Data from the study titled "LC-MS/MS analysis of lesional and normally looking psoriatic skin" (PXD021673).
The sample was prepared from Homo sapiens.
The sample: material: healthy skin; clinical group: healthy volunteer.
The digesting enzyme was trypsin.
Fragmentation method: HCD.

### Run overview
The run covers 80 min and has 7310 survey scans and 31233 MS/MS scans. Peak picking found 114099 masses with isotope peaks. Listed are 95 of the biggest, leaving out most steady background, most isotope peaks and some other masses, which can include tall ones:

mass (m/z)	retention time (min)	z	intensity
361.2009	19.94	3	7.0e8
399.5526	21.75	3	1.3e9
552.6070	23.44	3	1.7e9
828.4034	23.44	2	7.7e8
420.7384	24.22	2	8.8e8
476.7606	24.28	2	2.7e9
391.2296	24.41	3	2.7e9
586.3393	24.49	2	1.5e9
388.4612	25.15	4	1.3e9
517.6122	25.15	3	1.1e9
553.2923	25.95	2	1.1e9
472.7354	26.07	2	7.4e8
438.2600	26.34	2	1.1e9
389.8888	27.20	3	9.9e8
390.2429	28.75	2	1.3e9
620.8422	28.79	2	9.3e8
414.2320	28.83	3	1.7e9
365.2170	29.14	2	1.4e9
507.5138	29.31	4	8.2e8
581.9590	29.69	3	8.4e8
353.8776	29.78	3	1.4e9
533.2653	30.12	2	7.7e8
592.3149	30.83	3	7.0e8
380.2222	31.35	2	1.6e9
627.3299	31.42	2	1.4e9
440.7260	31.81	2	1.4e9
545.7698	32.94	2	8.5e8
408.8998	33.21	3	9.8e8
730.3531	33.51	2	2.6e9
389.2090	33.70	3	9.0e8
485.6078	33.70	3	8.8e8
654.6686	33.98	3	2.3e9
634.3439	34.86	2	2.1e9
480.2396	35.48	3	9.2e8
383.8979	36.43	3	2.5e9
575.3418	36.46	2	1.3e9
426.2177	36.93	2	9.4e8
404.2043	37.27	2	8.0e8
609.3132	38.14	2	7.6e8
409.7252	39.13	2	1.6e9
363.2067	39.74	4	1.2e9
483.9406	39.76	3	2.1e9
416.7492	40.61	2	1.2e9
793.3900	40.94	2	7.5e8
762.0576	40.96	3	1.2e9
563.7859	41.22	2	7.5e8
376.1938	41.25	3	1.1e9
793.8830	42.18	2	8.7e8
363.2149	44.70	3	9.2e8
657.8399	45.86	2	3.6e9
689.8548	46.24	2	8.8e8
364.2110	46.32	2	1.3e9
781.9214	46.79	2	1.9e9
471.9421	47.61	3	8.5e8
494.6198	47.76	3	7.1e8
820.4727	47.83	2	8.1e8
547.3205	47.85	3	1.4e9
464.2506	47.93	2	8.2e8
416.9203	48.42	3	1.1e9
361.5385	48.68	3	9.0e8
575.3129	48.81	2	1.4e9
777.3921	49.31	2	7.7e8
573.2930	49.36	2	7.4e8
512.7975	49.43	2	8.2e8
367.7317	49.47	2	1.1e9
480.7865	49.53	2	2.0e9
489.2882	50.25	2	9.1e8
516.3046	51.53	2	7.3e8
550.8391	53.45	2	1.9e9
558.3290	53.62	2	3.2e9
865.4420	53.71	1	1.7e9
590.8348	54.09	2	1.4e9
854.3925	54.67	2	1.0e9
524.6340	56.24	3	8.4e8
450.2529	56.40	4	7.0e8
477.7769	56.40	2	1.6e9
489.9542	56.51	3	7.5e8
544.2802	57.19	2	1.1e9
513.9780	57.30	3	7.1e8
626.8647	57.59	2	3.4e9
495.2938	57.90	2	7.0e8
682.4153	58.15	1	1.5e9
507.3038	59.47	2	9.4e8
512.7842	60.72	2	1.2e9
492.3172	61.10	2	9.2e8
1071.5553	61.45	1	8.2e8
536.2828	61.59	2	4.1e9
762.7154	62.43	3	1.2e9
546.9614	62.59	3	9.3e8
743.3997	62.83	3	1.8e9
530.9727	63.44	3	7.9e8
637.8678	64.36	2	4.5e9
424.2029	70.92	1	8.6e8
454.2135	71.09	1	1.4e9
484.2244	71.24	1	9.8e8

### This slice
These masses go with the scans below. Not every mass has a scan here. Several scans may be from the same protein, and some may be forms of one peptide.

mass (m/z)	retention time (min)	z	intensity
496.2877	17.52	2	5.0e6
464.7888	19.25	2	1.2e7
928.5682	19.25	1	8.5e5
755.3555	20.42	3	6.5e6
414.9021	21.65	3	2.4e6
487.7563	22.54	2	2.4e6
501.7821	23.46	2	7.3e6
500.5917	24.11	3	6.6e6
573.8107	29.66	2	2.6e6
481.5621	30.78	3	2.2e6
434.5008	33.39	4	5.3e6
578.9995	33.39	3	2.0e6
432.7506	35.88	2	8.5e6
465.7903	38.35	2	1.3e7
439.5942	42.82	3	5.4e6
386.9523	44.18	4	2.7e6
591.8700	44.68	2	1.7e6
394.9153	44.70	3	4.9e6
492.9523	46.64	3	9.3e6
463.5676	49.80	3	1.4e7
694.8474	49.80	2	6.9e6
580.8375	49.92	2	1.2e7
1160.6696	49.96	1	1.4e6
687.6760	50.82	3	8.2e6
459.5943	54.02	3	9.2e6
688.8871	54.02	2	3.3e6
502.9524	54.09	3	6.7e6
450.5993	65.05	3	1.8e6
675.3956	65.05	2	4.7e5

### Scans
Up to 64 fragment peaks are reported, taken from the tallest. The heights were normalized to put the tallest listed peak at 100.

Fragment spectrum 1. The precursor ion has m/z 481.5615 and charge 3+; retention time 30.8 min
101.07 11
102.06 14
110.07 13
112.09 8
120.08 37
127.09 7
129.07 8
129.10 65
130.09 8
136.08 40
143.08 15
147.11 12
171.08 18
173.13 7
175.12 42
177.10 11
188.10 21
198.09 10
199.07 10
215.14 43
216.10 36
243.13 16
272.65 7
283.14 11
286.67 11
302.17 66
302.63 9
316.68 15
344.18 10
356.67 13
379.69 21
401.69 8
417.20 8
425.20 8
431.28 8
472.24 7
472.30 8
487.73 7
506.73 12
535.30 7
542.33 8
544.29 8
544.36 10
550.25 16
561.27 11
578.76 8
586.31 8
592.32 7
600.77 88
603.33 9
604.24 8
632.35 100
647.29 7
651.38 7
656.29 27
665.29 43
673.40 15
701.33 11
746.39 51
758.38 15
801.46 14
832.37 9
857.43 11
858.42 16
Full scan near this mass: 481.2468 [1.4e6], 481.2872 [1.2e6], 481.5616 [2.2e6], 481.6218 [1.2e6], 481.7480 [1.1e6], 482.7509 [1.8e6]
Fragment matches: 102.06 imm(E); 112.09 imm(R-NH3); 136.08 imm(Y); 175.12 y1; 215.14 a2; 243.13 b2; 302.17 y5^2+; 344.18 b3; 425.20 y7^2+; 506.73 y8^2+; 550.25 y9^2+; 586.31 y5-NH3; 600.77 y10^2+; 603.33 y5; 656.29 y11-H2O^2+; 665.29 y11^2+; 701.33 y6-NH3; 832.37 y7-NH3
Best match: IETSYMDGTNRR [98%]

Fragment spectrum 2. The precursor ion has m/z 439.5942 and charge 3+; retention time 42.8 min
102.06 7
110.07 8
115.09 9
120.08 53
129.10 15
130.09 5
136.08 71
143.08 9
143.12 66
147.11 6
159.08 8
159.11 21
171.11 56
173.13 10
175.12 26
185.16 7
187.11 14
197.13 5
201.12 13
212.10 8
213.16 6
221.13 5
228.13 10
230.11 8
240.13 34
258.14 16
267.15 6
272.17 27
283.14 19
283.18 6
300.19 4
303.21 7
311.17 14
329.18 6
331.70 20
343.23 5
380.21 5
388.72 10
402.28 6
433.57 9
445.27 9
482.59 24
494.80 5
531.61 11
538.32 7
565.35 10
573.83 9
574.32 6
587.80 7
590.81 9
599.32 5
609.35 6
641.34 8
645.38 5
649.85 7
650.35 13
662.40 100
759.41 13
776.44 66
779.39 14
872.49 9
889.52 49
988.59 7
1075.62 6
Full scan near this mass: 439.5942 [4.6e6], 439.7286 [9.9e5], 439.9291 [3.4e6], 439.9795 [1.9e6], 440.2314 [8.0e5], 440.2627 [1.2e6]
Fragment matches: 115.09 internal AA-CO; 136.08 imm(Y); 143.08 internal AA; 143.12 a2; 159.08 internal AS; 159.11 internal SV-CO; 171.11 b2; 175.12 y1; 185.16 internal VL-CO; 187.11 internal SV; 212.10 internal NP; 213.16 internal VL; 228.13 internal LN; 230.11 internal AAS; 240.13 internal ASV-H2O; 258.14 internal ASV; 283.18 y4^2+; 300.19 internal SVL; 303.21 y2; 311.17 b4-H2O; 329.18 b4; 331.70 y5^2+; 380.21 y6-NH3^2+; 388.72 y6^2+; 402.28 y3; 445.27 y7^2+; 494.80 y8^2+; 538.32 y9^2+; 565.35 y4; 573.83 y10^2+; 609.35 y11^2+; 645.38 y5-NH3; 662.40 y5; 759.41 y6-NH3; 776.44 y6; 872.49 y7-NH3; 889.52 y7; 988.59 y8; 1075.62 y9
Best match: VAASVLNPYVKR [99%]

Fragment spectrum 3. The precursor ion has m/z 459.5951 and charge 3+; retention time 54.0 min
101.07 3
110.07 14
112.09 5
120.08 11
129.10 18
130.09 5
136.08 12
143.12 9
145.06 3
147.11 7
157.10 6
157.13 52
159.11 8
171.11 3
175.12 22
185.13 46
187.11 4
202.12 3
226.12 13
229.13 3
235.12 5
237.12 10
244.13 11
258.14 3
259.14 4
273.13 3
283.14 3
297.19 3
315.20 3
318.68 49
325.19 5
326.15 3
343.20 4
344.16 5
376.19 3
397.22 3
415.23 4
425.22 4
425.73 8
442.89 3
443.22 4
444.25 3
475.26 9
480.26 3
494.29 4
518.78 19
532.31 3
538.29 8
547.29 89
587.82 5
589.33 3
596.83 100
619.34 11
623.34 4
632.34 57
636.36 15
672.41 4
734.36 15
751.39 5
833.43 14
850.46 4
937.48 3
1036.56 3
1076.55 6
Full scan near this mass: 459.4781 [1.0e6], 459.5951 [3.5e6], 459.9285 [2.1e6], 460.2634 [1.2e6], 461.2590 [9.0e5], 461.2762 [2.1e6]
Fragment matches: 112.09 imm(R-NH3); 120.08 imm(F); 129.10 internal VG-CO; 143.12 internal AV-CO; 145.06 internal GS; 157.10 internal VG; 157.13 a2; 159.11 internal SV-CO; 171.11 internal AV; 175.12 y1; 185.13 b2; 187.11 internal SV; 226.12 internal VGS-H2O; 244.13 internal VGS; 318.68 y5^2+; 343.20 internal VGSV; 376.19 y6^2+; 425.73 y7^2+; 475.26 y8^2+; 518.78 y9^2+; 538.29 y10-H2O^2+; 547.29 y10^2+; 587.82 y11-H2O^2+; 596.83 y11^2+; 623.34 y12-H2O^2+; 632.34 y12^2+; 636.36 y5; 734.36 y6-NH3; 751.39 y6; 833.43 y7-NH3; 850.46 y7; 1036.56 y9; 1076.55 y10-NH3
Best match: LAVGSVVDSAFRR [99%]

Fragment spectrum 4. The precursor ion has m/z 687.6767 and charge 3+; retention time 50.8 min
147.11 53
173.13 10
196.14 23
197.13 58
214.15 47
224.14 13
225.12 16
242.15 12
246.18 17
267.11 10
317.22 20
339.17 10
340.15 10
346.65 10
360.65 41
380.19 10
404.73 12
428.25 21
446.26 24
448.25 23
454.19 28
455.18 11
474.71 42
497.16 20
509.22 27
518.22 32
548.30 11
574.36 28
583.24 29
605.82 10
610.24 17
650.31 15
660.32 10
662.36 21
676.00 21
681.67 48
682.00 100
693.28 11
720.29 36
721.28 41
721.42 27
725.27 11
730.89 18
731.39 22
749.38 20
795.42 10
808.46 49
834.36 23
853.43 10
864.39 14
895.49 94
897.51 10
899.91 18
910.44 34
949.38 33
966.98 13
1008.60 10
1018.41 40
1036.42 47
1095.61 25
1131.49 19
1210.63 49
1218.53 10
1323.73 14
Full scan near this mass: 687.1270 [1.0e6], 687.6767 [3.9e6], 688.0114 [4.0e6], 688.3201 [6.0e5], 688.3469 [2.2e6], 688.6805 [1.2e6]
Fragment matches: none
Best match: not identified

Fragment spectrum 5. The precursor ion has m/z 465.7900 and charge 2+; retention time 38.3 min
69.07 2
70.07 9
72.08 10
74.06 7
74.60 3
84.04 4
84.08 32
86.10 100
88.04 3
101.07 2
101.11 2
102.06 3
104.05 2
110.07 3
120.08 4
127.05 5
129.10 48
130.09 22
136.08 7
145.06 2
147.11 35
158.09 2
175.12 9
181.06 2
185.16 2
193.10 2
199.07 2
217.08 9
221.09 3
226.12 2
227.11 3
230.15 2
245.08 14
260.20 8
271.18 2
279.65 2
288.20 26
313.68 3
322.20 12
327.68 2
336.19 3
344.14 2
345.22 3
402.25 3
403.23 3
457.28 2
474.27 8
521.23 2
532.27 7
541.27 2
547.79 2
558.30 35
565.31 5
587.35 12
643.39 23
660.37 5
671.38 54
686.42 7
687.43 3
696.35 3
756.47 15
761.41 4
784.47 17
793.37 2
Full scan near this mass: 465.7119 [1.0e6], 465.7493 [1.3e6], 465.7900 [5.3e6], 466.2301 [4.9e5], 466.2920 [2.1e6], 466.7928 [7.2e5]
Fragment matches: 84.08 imm(K-NH3); 86.10 imm(L/I); 101.11 imm(K); 129.10 y1-H2O; 130.09 y1-NH3; 147.11 y1; 227.11 b2-NH3; 260.20 y2; 279.65 b5^2+; 327.68 b6-NH3^2+; 336.19 b6^2+; 457.28 precursor-NH3^2+; 541.27 b5-NH3; 558.30 b5; 643.39 a6; 671.38 b6; 687.43 y6; 756.47 a7; 784.47 b7
Best match: SRLSNLIK [95%]
Probably co-isolated: DEVIEAVR (2+, m/z 465.75): 175.12 y1; 245.08 b2; 344.14 b3; 345.22 y3; 474.27 y4; 587.35 y5; 686.42 y6

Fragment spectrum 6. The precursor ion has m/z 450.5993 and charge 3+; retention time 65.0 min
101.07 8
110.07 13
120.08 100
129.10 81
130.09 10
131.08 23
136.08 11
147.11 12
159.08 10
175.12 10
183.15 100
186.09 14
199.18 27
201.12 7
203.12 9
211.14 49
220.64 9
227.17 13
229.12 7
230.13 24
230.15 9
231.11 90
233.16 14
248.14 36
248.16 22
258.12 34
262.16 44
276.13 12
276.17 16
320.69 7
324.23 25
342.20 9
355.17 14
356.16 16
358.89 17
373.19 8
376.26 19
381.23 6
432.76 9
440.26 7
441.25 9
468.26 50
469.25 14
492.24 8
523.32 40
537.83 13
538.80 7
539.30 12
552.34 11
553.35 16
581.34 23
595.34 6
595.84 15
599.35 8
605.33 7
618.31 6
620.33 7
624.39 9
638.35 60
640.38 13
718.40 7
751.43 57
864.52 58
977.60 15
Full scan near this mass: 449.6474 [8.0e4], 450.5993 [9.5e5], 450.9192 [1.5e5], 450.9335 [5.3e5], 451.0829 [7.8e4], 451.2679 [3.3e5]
Fragment matches: 101.07 a1; 120.08 imm(F); 129.10 y1-H2O; 130.09 y1-NH3; 147.11 y1; 183.15 internal PI-CO; 199.18 internal IL-CO; 201.12 internal LD-CO; 211.14 internal PI; 227.17 internal IL; 229.12 internal LD; 230.15 y2-H2O; 248.14 a2; 248.16 y2; 258.12 b2-H2O; 262.16 y4^2+; 276.13 b2; 276.17 internal FK; 324.23 internal PIL; 342.20 internal LLD; 355.17 b3-H2O; 356.16 b3-NH3; 358.89 y9^3+; 373.19 b3; 376.26 y3; 432.76 y7^2+; 468.26 b4-H2O; 492.24 internal DFKT; 523.32 y4; 537.83 y9^2+; 552.34 internal PILLD; 581.34 b5-H2O; 599.35 b5; 620.33 y5-H2O; 638.35 y5; 751.43 y6; 864.52 y7; 977.60 y8
Best match: QFPILLDFKTK [99%]

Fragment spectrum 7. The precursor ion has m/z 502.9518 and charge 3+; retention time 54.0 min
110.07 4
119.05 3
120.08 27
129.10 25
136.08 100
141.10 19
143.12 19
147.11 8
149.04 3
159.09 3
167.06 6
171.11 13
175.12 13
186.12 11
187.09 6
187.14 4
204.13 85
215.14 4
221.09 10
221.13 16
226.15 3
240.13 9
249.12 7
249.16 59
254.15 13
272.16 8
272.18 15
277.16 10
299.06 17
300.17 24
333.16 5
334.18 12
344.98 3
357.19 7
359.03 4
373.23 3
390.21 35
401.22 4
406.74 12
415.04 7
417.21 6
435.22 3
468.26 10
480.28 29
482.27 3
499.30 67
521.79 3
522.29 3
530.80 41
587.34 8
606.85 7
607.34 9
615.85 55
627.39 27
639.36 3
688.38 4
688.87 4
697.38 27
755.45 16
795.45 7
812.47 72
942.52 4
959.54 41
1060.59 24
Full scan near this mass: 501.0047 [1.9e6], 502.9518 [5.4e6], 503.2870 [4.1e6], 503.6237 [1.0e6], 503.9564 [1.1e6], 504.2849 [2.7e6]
Fragment matches: 120.08 imm(F); 136.08 imm(Y); 143.12 internal GL-CO; 171.11 internal GL; 175.12 y1; 187.14 internal LT-CO; 215.14 internal LT; 221.09 internal YG; 221.13 internal TF-CO; 226.15 internal KP; 249.12 internal TF; 249.16 a2; 254.15 internal GLT-H2O; 272.16 internal GLT; 277.16 b2; 333.16 internal FGQ; 334.18 b3; 406.74 y7^2+; 435.22 internal YGLT; 480.28 y8^2+; 482.27 y4-NH3; 499.30 y4; 521.79 y9-H2O^2+; 522.29 y9-NH3^2+; 530.80 y9^2+; 587.34 y10^2+; 606.85 y11-H2O^2+; 607.34 y11-NH3^2+; 615.85 y11^2+; 627.39 y5; 688.38 y12-H2O^2+; 688.87 y12-NH3^2+; 697.38 y12^2+; 755.45 y6; 795.45 y7-NH3; 812.47 y7; 942.52 y8-NH3; 959.54 y8; 1060.59 y9
Best match: IYGLTFGQKPNLR [99%]

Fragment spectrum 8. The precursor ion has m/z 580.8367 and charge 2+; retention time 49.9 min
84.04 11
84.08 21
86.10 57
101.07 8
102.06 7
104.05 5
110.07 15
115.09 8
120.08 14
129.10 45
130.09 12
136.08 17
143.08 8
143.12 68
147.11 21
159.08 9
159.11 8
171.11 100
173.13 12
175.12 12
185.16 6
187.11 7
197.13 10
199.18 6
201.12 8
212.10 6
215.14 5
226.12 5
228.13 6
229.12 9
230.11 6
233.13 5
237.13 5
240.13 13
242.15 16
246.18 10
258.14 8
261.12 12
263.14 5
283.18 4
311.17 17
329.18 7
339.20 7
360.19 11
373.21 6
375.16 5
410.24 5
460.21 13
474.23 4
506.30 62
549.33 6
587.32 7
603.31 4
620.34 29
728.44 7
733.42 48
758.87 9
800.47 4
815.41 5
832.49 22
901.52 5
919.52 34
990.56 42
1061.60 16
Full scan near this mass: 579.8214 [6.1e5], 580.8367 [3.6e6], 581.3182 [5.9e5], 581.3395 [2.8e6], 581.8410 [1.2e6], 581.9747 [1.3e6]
Against scan 2, this peptide measures about 156.10 Da lighter. Shared peaks include scan 2's b2 and b4. Moved by the same mass: scan 2's y2 to 147.11 (y1 here), y3 to 246.18 (y2 here), y5 to 506.30 (y4 here), y6 to 620.34 (y5 here), y7 to 733.42 (y6 here).
Fragment matches: 84.08 imm(K-NH3); 86.10 imm(L/I); 115.09 internal AA-CO; 129.10 y1-H2O; 130.09 y1-NH3; 136.08 imm(Y); 143.08 internal AA; 143.12 a2; 147.11 y1; 159.08 internal AS; 159.11 internal SV-CO; 171.11 b2; 187.11 internal SV; 212.10 internal NP; 228.13 internal LN; 230.11 internal AAS; 233.13 internal PY-CO; 240.13 internal ASV-H2O; 242.15 b3; 246.18 y2; 258.14 internal ASV; 261.12 internal PY; 263.14 internal YV; 311.17 b4-H2O; 329.18 b4; 360.19 internal PYV; 375.16 internal NPY; 410.24 b5-H2O; 474.23 internal NPYV; 506.30 y4; 603.31 y5-NH3; 620.34 y5; 733.42 y6; 832.49 y7; 901.52 y8-H2O; 919.52 y8; 990.56 y9; 1061.60 y10
Best match: VAASVLNPYVK [99%]

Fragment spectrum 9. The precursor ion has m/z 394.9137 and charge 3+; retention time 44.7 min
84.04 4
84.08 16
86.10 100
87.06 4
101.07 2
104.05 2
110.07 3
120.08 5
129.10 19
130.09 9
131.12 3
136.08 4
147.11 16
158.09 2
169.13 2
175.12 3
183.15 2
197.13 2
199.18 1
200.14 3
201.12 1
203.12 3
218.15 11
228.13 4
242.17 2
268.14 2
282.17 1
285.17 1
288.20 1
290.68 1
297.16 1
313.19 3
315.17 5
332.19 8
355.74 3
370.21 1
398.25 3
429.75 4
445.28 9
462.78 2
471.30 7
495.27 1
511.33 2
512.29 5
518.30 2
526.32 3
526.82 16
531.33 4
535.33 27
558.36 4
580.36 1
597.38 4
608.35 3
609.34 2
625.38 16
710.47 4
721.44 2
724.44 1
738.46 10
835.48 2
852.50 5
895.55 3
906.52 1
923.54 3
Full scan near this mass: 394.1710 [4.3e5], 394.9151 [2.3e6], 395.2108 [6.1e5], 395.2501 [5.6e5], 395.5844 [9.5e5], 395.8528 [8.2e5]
Fragment matches: 84.04 imm(Q-NH3); 84.08 imm(K-NH3); 86.10 imm(L/I); 87.06 imm(N); 101.07 imm(Q); 129.10 y1-H2O; 130.09 y1-NH3; 147.11 y1; 200.14 y2-H2O; 201.12 y2-NH3; 218.15 y2; 228.13 internal LN; 285.17 internal QR; 313.19 b5^2+; 315.17 y3-NH3; 332.19 y3; 398.25 b3; 445.28 y4; 462.78 y8-NH3^2+; 471.30 y8^2+; 511.33 b4; 512.29 internal QRLN; 526.82 y9-NH3^2+; 535.33 y9^2+; 558.36 y5; 597.38 a5; 608.35 b5-NH3; 625.38 b5; 710.47 a6; 721.44 b6-NH3; 738.46 b6
Best match: IQRLNILNAK [99%]

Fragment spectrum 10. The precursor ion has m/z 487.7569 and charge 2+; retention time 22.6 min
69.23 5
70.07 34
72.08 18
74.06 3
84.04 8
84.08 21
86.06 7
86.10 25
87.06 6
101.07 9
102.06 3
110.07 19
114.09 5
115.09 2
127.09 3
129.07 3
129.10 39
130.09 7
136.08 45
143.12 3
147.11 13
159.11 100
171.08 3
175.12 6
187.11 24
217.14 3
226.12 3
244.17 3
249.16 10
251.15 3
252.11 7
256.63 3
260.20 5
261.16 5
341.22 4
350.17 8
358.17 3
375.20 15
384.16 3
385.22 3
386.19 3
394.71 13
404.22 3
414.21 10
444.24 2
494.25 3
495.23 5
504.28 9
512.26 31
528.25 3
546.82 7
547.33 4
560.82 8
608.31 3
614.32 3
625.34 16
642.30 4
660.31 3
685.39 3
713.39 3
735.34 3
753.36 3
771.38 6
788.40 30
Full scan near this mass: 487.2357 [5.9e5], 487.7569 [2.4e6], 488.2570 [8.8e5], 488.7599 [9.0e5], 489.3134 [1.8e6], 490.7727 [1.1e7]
Fragment matches: 72.08 imm(V); 84.08 imm(K-NH3); 86.10 imm(L/I); 87.06 imm(N); 110.07 imm(H); 129.10 y1-H2O; 130.09 y1-NH3; 136.08 imm(Y); 147.11 y1; 159.11 a2; 187.11 b2; 251.15 internal LH; 252.11 internal HN; 256.63 y4^2+; 261.16 y2; 350.17 b3; 358.17 y3-NH3; 375.20 y3; 386.19 y6-NH3^2+; 394.71 y6^2+; 414.21 internal YLH; 444.24 y7^2+; 494.25 y4-H2O; 495.23 y4-NH3; 512.26 y4; 528.25 internal YLHN; 608.31 y5-NH3; 625.34 y5; 771.38 y6-NH3; 788.40 y6
Best match: SVYLHNNK [99%]

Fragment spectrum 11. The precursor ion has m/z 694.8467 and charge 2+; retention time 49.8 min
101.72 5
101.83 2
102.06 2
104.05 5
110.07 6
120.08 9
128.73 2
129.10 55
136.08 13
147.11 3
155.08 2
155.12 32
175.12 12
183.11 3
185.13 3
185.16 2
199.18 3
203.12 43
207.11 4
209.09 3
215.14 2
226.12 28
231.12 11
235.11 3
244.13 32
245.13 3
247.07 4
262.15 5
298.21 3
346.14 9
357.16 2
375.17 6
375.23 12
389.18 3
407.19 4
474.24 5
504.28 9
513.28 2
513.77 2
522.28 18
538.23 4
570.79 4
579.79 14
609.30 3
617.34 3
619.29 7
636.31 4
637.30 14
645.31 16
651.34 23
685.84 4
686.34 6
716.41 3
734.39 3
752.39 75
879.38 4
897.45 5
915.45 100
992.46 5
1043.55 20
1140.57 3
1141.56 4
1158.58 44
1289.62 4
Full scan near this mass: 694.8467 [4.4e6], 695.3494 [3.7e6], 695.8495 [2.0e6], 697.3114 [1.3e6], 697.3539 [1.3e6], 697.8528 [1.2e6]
Fragment matches: 102.06 imm(E); 104.05 imm(M); 120.08 imm(F); 136.08 imm(Y); 175.12 y1; 203.12 a2; 231.12 b2; 244.13 internal DK; 247.07 internal MD; 262.15 y2; 346.14 b3; 375.17 internal MDK; 375.23 y3; 407.19 internal DKY; 474.24 b4; 504.28 y4; 513.28 y8-H2O^2+; 513.77 y8-NH3^2+; 522.28 y8^2+; 538.23 internal MDKY; 570.79 y9-H2O^2+; 579.79 y9^2+; 609.30 a5; 619.29 b5-H2O; 636.31 y10-H2O^2+; 637.30 b5; 645.31 y10^2+; 651.34 y5; 685.84 precursor-H2O^2+; 686.34 precursor-H2O^2+ isotope; 734.39 y6-H2O; 752.39 y6; 897.45 y7-H2O; 915.45 y7; 1043.55 y8; 1140.57 y9-H2O; 1141.56 y9-NH3; 1158.58 y9; 1289.62 y10
Best match: VMDKYTFELSR [99%]

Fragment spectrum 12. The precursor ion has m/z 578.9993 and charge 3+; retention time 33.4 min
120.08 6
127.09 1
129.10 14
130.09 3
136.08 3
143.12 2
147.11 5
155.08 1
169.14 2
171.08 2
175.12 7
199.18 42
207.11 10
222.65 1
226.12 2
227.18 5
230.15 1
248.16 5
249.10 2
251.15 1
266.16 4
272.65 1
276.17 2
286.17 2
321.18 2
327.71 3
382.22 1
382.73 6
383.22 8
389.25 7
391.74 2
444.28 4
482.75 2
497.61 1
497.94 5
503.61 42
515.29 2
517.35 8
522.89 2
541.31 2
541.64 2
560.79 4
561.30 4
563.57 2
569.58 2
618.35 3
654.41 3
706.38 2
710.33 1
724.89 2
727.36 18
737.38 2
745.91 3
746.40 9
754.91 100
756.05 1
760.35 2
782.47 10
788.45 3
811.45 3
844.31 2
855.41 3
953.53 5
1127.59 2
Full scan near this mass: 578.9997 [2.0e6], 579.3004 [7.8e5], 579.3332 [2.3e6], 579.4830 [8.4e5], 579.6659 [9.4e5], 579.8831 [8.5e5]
Fragment matches: 175.12 y1; 199.18 a2; 226.12 internal PQ; 227.18 b2; 266.16 internal HK; 276.17 y2; 327.71 y5^2+; 382.22 internal PQR; 382.73 y6-H2O^2+; 383.22 y6-NH3^2+; 389.25 y3; 391.74 y6^2+; 503.61 y12^3+; 517.35 y4; 541.31 y13^3+; 541.64 y13^3+ isotope; 654.41 y5; 706.38 y11^2+; 727.36 internal PQRVMD; 745.91 y12-H2O^2+; 746.40 y12-NH3^2+; 754.91 y12^2+; 782.47 y6; 811.45 y13^2+; 953.53 b8
Best match: LIPQRVMDQHKLTR [99%]

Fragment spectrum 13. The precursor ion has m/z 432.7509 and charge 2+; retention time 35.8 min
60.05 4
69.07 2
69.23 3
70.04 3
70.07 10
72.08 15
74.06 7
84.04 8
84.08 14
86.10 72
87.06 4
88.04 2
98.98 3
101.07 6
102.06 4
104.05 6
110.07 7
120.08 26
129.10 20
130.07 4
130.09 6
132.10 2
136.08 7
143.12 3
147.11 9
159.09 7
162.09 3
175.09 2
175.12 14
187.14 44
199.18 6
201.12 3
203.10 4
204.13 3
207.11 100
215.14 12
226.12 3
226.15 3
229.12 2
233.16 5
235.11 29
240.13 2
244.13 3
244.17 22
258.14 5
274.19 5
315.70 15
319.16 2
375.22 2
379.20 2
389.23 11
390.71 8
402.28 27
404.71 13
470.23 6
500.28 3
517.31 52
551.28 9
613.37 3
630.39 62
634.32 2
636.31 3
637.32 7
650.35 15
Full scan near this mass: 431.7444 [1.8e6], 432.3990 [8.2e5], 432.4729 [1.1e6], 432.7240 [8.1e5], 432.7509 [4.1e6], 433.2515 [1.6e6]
Fragment matches: 60.05 a1; 72.08 imm(V); 84.08 imm(K-NH3); 86.10 imm(L/I); 88.04 imm(D); 120.08 imm(F); 129.10 y1-H2O; 130.09 y1-NH3; 147.11 y1; 207.11 a2; 235.11 b2; 244.13 y2-H2O; 315.70 y5^2+; 389.23 y6^2+; 500.28 y4-NH3; 517.31 y4; 613.37 y5-NH3; 630.39 y5
Best match: SFLRVDK [95%]

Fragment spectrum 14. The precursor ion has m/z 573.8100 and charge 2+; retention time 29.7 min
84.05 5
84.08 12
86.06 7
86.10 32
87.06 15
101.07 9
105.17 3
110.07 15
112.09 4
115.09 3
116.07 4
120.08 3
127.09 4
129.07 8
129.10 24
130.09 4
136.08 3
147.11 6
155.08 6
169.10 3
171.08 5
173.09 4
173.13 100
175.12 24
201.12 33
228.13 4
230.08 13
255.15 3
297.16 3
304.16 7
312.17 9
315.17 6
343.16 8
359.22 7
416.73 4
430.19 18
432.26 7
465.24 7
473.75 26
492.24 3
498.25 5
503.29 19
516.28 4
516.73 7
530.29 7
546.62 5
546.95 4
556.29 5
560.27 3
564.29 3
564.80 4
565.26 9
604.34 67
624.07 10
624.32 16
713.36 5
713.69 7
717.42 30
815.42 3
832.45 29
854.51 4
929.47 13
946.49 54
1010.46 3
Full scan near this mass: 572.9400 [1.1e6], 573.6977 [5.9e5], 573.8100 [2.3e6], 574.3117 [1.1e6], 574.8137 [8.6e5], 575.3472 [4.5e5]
Fragment matches: 84.05 imm(E-H2O); 84.08 imm(K-NH3); 86.10 imm(L/I); 87.06 imm(N); 112.09 imm(R-NH3); 155.08 internal TA-H2O; 173.09 internal TA; 173.13 a2; 175.12 y1; 201.12 b2; 228.13 internal LN; 230.08 internal ND; 297.16 b3-H2O; 304.16 y2; 315.17 b3; 343.16 internal LND; 359.22 y6^2+; 416.73 y7^2+; 430.19 b4; 432.26 y3; 465.24 y8-NH3^2+; 473.75 y8^2+; 503.29 y4; 530.29 y9^2+; 564.80 precursor-H2O^2+; 604.34 y5; 717.42 y6; 815.42 y7-NH3; 832.45 y7; 929.47 y8-NH3; 946.49 y8
Best match: SLNDITAKER [99%]

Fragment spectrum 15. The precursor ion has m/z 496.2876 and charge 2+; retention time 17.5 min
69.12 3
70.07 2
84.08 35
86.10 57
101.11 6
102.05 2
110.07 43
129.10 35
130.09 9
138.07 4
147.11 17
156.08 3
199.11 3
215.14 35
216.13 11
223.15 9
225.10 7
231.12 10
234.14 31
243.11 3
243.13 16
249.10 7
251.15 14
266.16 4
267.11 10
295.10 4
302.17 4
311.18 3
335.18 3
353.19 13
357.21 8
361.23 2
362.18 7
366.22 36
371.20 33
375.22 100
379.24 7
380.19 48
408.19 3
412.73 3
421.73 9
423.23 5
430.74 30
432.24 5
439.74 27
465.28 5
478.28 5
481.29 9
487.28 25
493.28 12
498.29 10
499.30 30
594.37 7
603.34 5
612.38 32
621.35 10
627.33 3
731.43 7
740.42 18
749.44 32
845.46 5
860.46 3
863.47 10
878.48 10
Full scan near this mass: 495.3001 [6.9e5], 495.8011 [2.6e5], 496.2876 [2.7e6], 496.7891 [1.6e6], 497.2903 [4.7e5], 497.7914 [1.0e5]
Fragment matches: 84.08 imm(K-NH3); 86.10 imm(L/I); 101.11 imm(K); 102.05 imm(E); 110.07 imm(H); 129.10 y1-H2O; 130.09 y1-NH3; 147.11 y1; 215.14 a2; 216.13 y2-H2O; 223.15 internal HI-CO; 225.10 internal HS; 234.14 y2; 243.13 b2; 249.10 internal EH-H2O; 251.15 internal HI; 266.16 internal KH; 267.11 internal EH; 353.19 y3-H2O; 362.18 b3-H2O; 366.22 y6-H2O^2+; 371.20 y3; 375.22 y6^2+; 379.24 internal HIK; 380.19 b3; 423.23 b7^2+; 430.74 y7-H2O^2+; 439.74 y7^2+; 465.28 a4; 481.29 y4-H2O; 487.28 precursor-H2O^2+; 493.28 b4; 499.30 y4; 594.37 y5-H2O; 612.38 y5; 731.43 y6-H2O; 740.42 b6-H2O; 749.44 y6; 845.46 b7; 860.46 y7-H2O; 878.48 y7
Best match: IEHIKHSK [99%]

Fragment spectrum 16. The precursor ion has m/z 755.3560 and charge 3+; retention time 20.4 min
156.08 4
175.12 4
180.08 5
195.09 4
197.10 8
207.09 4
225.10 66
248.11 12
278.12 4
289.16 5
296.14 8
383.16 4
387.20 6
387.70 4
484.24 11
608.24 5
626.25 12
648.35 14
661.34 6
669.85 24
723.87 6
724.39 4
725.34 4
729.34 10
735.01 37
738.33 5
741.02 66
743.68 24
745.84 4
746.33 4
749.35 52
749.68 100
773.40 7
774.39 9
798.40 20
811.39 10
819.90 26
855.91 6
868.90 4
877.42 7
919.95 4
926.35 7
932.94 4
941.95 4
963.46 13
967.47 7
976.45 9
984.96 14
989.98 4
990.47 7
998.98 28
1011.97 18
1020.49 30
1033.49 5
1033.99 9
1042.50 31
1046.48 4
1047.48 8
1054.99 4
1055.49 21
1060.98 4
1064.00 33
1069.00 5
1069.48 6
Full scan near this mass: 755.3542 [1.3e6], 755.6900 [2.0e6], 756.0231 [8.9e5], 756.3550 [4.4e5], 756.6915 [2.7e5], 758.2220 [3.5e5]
Fragment matches: none
Best match: unidentified

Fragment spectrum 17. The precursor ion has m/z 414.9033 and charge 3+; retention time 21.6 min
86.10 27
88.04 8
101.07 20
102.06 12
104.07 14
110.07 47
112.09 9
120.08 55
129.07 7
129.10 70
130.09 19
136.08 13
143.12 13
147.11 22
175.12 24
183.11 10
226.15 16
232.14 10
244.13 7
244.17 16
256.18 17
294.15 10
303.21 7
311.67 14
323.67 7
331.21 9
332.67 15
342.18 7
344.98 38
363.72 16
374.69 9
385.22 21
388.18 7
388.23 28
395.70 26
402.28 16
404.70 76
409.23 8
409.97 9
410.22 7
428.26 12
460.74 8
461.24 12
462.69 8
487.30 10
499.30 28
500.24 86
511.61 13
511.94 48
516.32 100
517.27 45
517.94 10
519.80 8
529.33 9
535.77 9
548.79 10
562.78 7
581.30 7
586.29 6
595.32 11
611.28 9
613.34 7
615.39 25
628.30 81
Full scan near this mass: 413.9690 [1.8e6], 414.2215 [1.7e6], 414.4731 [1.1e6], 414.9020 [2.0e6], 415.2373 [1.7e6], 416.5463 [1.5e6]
Fragment matches: 88.04 imm(D); 101.07 imm(Q); 102.06 imm(E); 112.09 imm(R-NH3); 120.08 b2-NH3^2+; 129.10 y1-H2O; 130.09 y1-NH3; 147.11 y1; 256.18 b2; 303.21 y2; 363.72 y6-NH3^2+; 385.22 b3; 402.28 y3; 409.23 precursor-NH3^3+; 499.30 y4-NH3; 500.24 b4; 516.32 y4; 611.28 b5-NH3; 615.39 y5; 628.30 b5
Best match: RVEDQVNVRK [99%]

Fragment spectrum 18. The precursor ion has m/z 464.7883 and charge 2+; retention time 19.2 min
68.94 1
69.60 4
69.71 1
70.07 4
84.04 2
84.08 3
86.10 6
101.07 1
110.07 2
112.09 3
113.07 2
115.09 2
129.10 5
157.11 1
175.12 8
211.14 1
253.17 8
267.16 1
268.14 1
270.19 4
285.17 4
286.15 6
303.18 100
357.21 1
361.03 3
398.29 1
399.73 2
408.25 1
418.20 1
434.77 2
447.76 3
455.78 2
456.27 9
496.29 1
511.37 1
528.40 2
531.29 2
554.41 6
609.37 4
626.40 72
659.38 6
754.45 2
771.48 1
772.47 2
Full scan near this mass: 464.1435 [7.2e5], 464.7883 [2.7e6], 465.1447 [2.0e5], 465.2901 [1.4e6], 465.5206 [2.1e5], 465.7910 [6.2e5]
Fragment matches: 84.04 imm(Q-NH3); 84.08 imm(K-NH3); 86.10 imm(L/I); 101.07 imm(Q); 112.09 imm(R-NH3); 157.11 y1-H2O; 175.12 y1; 253.17 b2-NH3; 270.19 b2; 285.17 y2-H2O; 286.15 y2-NH3; 303.18 y2; 357.21 internal KID; 398.29 b3; 399.73 y6-NH3^2+; 408.25 y6^2+; 418.20 y3; 455.78 precursor-H2O^2+; 456.27 precursor-NH3^2+; 511.37 b4; 531.29 y4; 609.37 b5-NH3; 626.40 b5; 659.38 y5; 754.45 b6
Best match: IRKIDQR [90%]

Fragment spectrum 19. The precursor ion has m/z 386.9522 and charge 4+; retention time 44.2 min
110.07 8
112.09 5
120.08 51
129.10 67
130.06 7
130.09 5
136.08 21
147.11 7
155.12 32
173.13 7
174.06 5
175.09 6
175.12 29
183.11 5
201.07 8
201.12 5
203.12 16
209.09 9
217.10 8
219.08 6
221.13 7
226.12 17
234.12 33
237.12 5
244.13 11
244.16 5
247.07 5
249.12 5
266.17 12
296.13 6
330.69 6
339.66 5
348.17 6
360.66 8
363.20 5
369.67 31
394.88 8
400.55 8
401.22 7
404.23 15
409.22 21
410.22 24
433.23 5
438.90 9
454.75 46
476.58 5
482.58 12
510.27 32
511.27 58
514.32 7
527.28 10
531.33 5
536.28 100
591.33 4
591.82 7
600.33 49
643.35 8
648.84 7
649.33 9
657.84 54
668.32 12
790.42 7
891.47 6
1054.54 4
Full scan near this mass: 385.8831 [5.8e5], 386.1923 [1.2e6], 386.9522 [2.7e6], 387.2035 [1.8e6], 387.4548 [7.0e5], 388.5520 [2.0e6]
Compared with scan 11, this peptide measures about 156.10 Da heavier. Recurring here: scan 11's y1. Moved by the same mass, divided by the ion's charge: scan 11's y3 to 531.33 (y4 here), y8^2+ to 600.33 (y9^2+ here), y9^2+ to 657.84 (y10^2+ here).
Fragment matches: 112.09 imm(R-NH3); 120.08 imm(F); 136.08 imm(Y); 173.13 internal LS-CO; 175.12 y1; 183.11 internal LS-H2O; 201.12 internal LS; 203.12 a2; 219.08 internal MD-CO; 221.13 internal TF-CO; 244.13 internal DK; 247.07 internal MD; 249.12 internal TF; 266.17 y4^2+; 330.69 y5^2+; 400.55 y9^3+; 401.22 y3-NH3; 404.23 y6^2+; 438.90 y10^3+; 454.75 y7^2+; 482.58 y11^3+; 527.28 y8-H2O^2+; 531.33 y4; 536.28 y8^2+; 591.82 y9-NH3^2+; 600.33 y9^2+; 643.35 y5-NH3; 648.84 y10-H2O^2+; 649.33 y10-NH3^2+; 657.84 y10^2+; 790.42 y6-NH3; 891.47 y7-NH3; 1054.54 y8-NH3
Best match: VMDKYTFELSRR [99%]

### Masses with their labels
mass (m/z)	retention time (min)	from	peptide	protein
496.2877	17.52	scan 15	IEHIKHSK	RPL21
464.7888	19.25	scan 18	IRKIDQR	-
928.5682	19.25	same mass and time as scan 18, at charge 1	IRKIDQR	-
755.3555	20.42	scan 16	no label	-
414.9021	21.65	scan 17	RVEDQVNVRK	SPTB
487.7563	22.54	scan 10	SVYLHNNK	PODN
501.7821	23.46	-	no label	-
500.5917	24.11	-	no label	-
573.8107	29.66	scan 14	SLNDITAKER	ATP5PO
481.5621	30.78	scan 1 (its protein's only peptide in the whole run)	IETSYMDGTNRR	NID1 (rests on one peptide)
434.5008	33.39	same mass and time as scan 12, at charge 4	LIPQRVMDQHKLTR	EZR
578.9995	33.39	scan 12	LIPQRVMDQHKLTR	EZR
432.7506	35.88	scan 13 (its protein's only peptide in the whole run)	SFLRVDK	ST3GAL2 (rests on one peptide)
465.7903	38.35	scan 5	SRLSNLIK	GC
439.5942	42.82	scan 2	VAASVLNPYVKR	ATP5PO
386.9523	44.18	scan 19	VMDKYTFELSRR	GC
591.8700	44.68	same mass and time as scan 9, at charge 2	IQRLNILNAK	SERPIND1
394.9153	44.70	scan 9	IQRLNILNAK	SERPIND1
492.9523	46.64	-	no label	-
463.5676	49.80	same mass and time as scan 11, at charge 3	VMDKYTFELSR	GC
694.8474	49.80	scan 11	VMDKYTFELSR	GC
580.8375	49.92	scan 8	VAASVLNPYVK	ATP5PO
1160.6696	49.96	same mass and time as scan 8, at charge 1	VAASVLNPYVK	ATP5PO
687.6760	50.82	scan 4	no label	-
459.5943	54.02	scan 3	LAVGSVVDSAFRR	PODN
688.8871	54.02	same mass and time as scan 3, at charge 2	LAVGSVVDSAFRR	PODN
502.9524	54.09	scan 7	IYGLTFGQKPNLR	PODN
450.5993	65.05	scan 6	QFPILLDFKTK	SERPIND1
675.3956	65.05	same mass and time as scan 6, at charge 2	QFPILLDFKTK	SERPIND1

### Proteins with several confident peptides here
- Scans 2, 8 and 14: 3 peptides of ATP synthase peripheral stalk subunit OSCP, mitochondrial (ATP5PO, P48047). These scans cover residues 74-85 and 91-100 of its 213 residues.
- Scans 3, 7 and 10: 3 peptides of Podocan (PODN, Q7Z5L7). These scans cover residues 182-202 and 558-570 of its 613 residues.
- Scans 5, 11 and 19: 3 peptides of Vitamin D-binding protein (GC, P02774). These scans cover residues 231-238 and 342-353 of its 474 residues.
- Scans 6 and 9: 2 peptides of Heparin cofactor 2 (SERPIND1, P05546). These scans cover residues 123-132 and 229-239 of its 499 residues.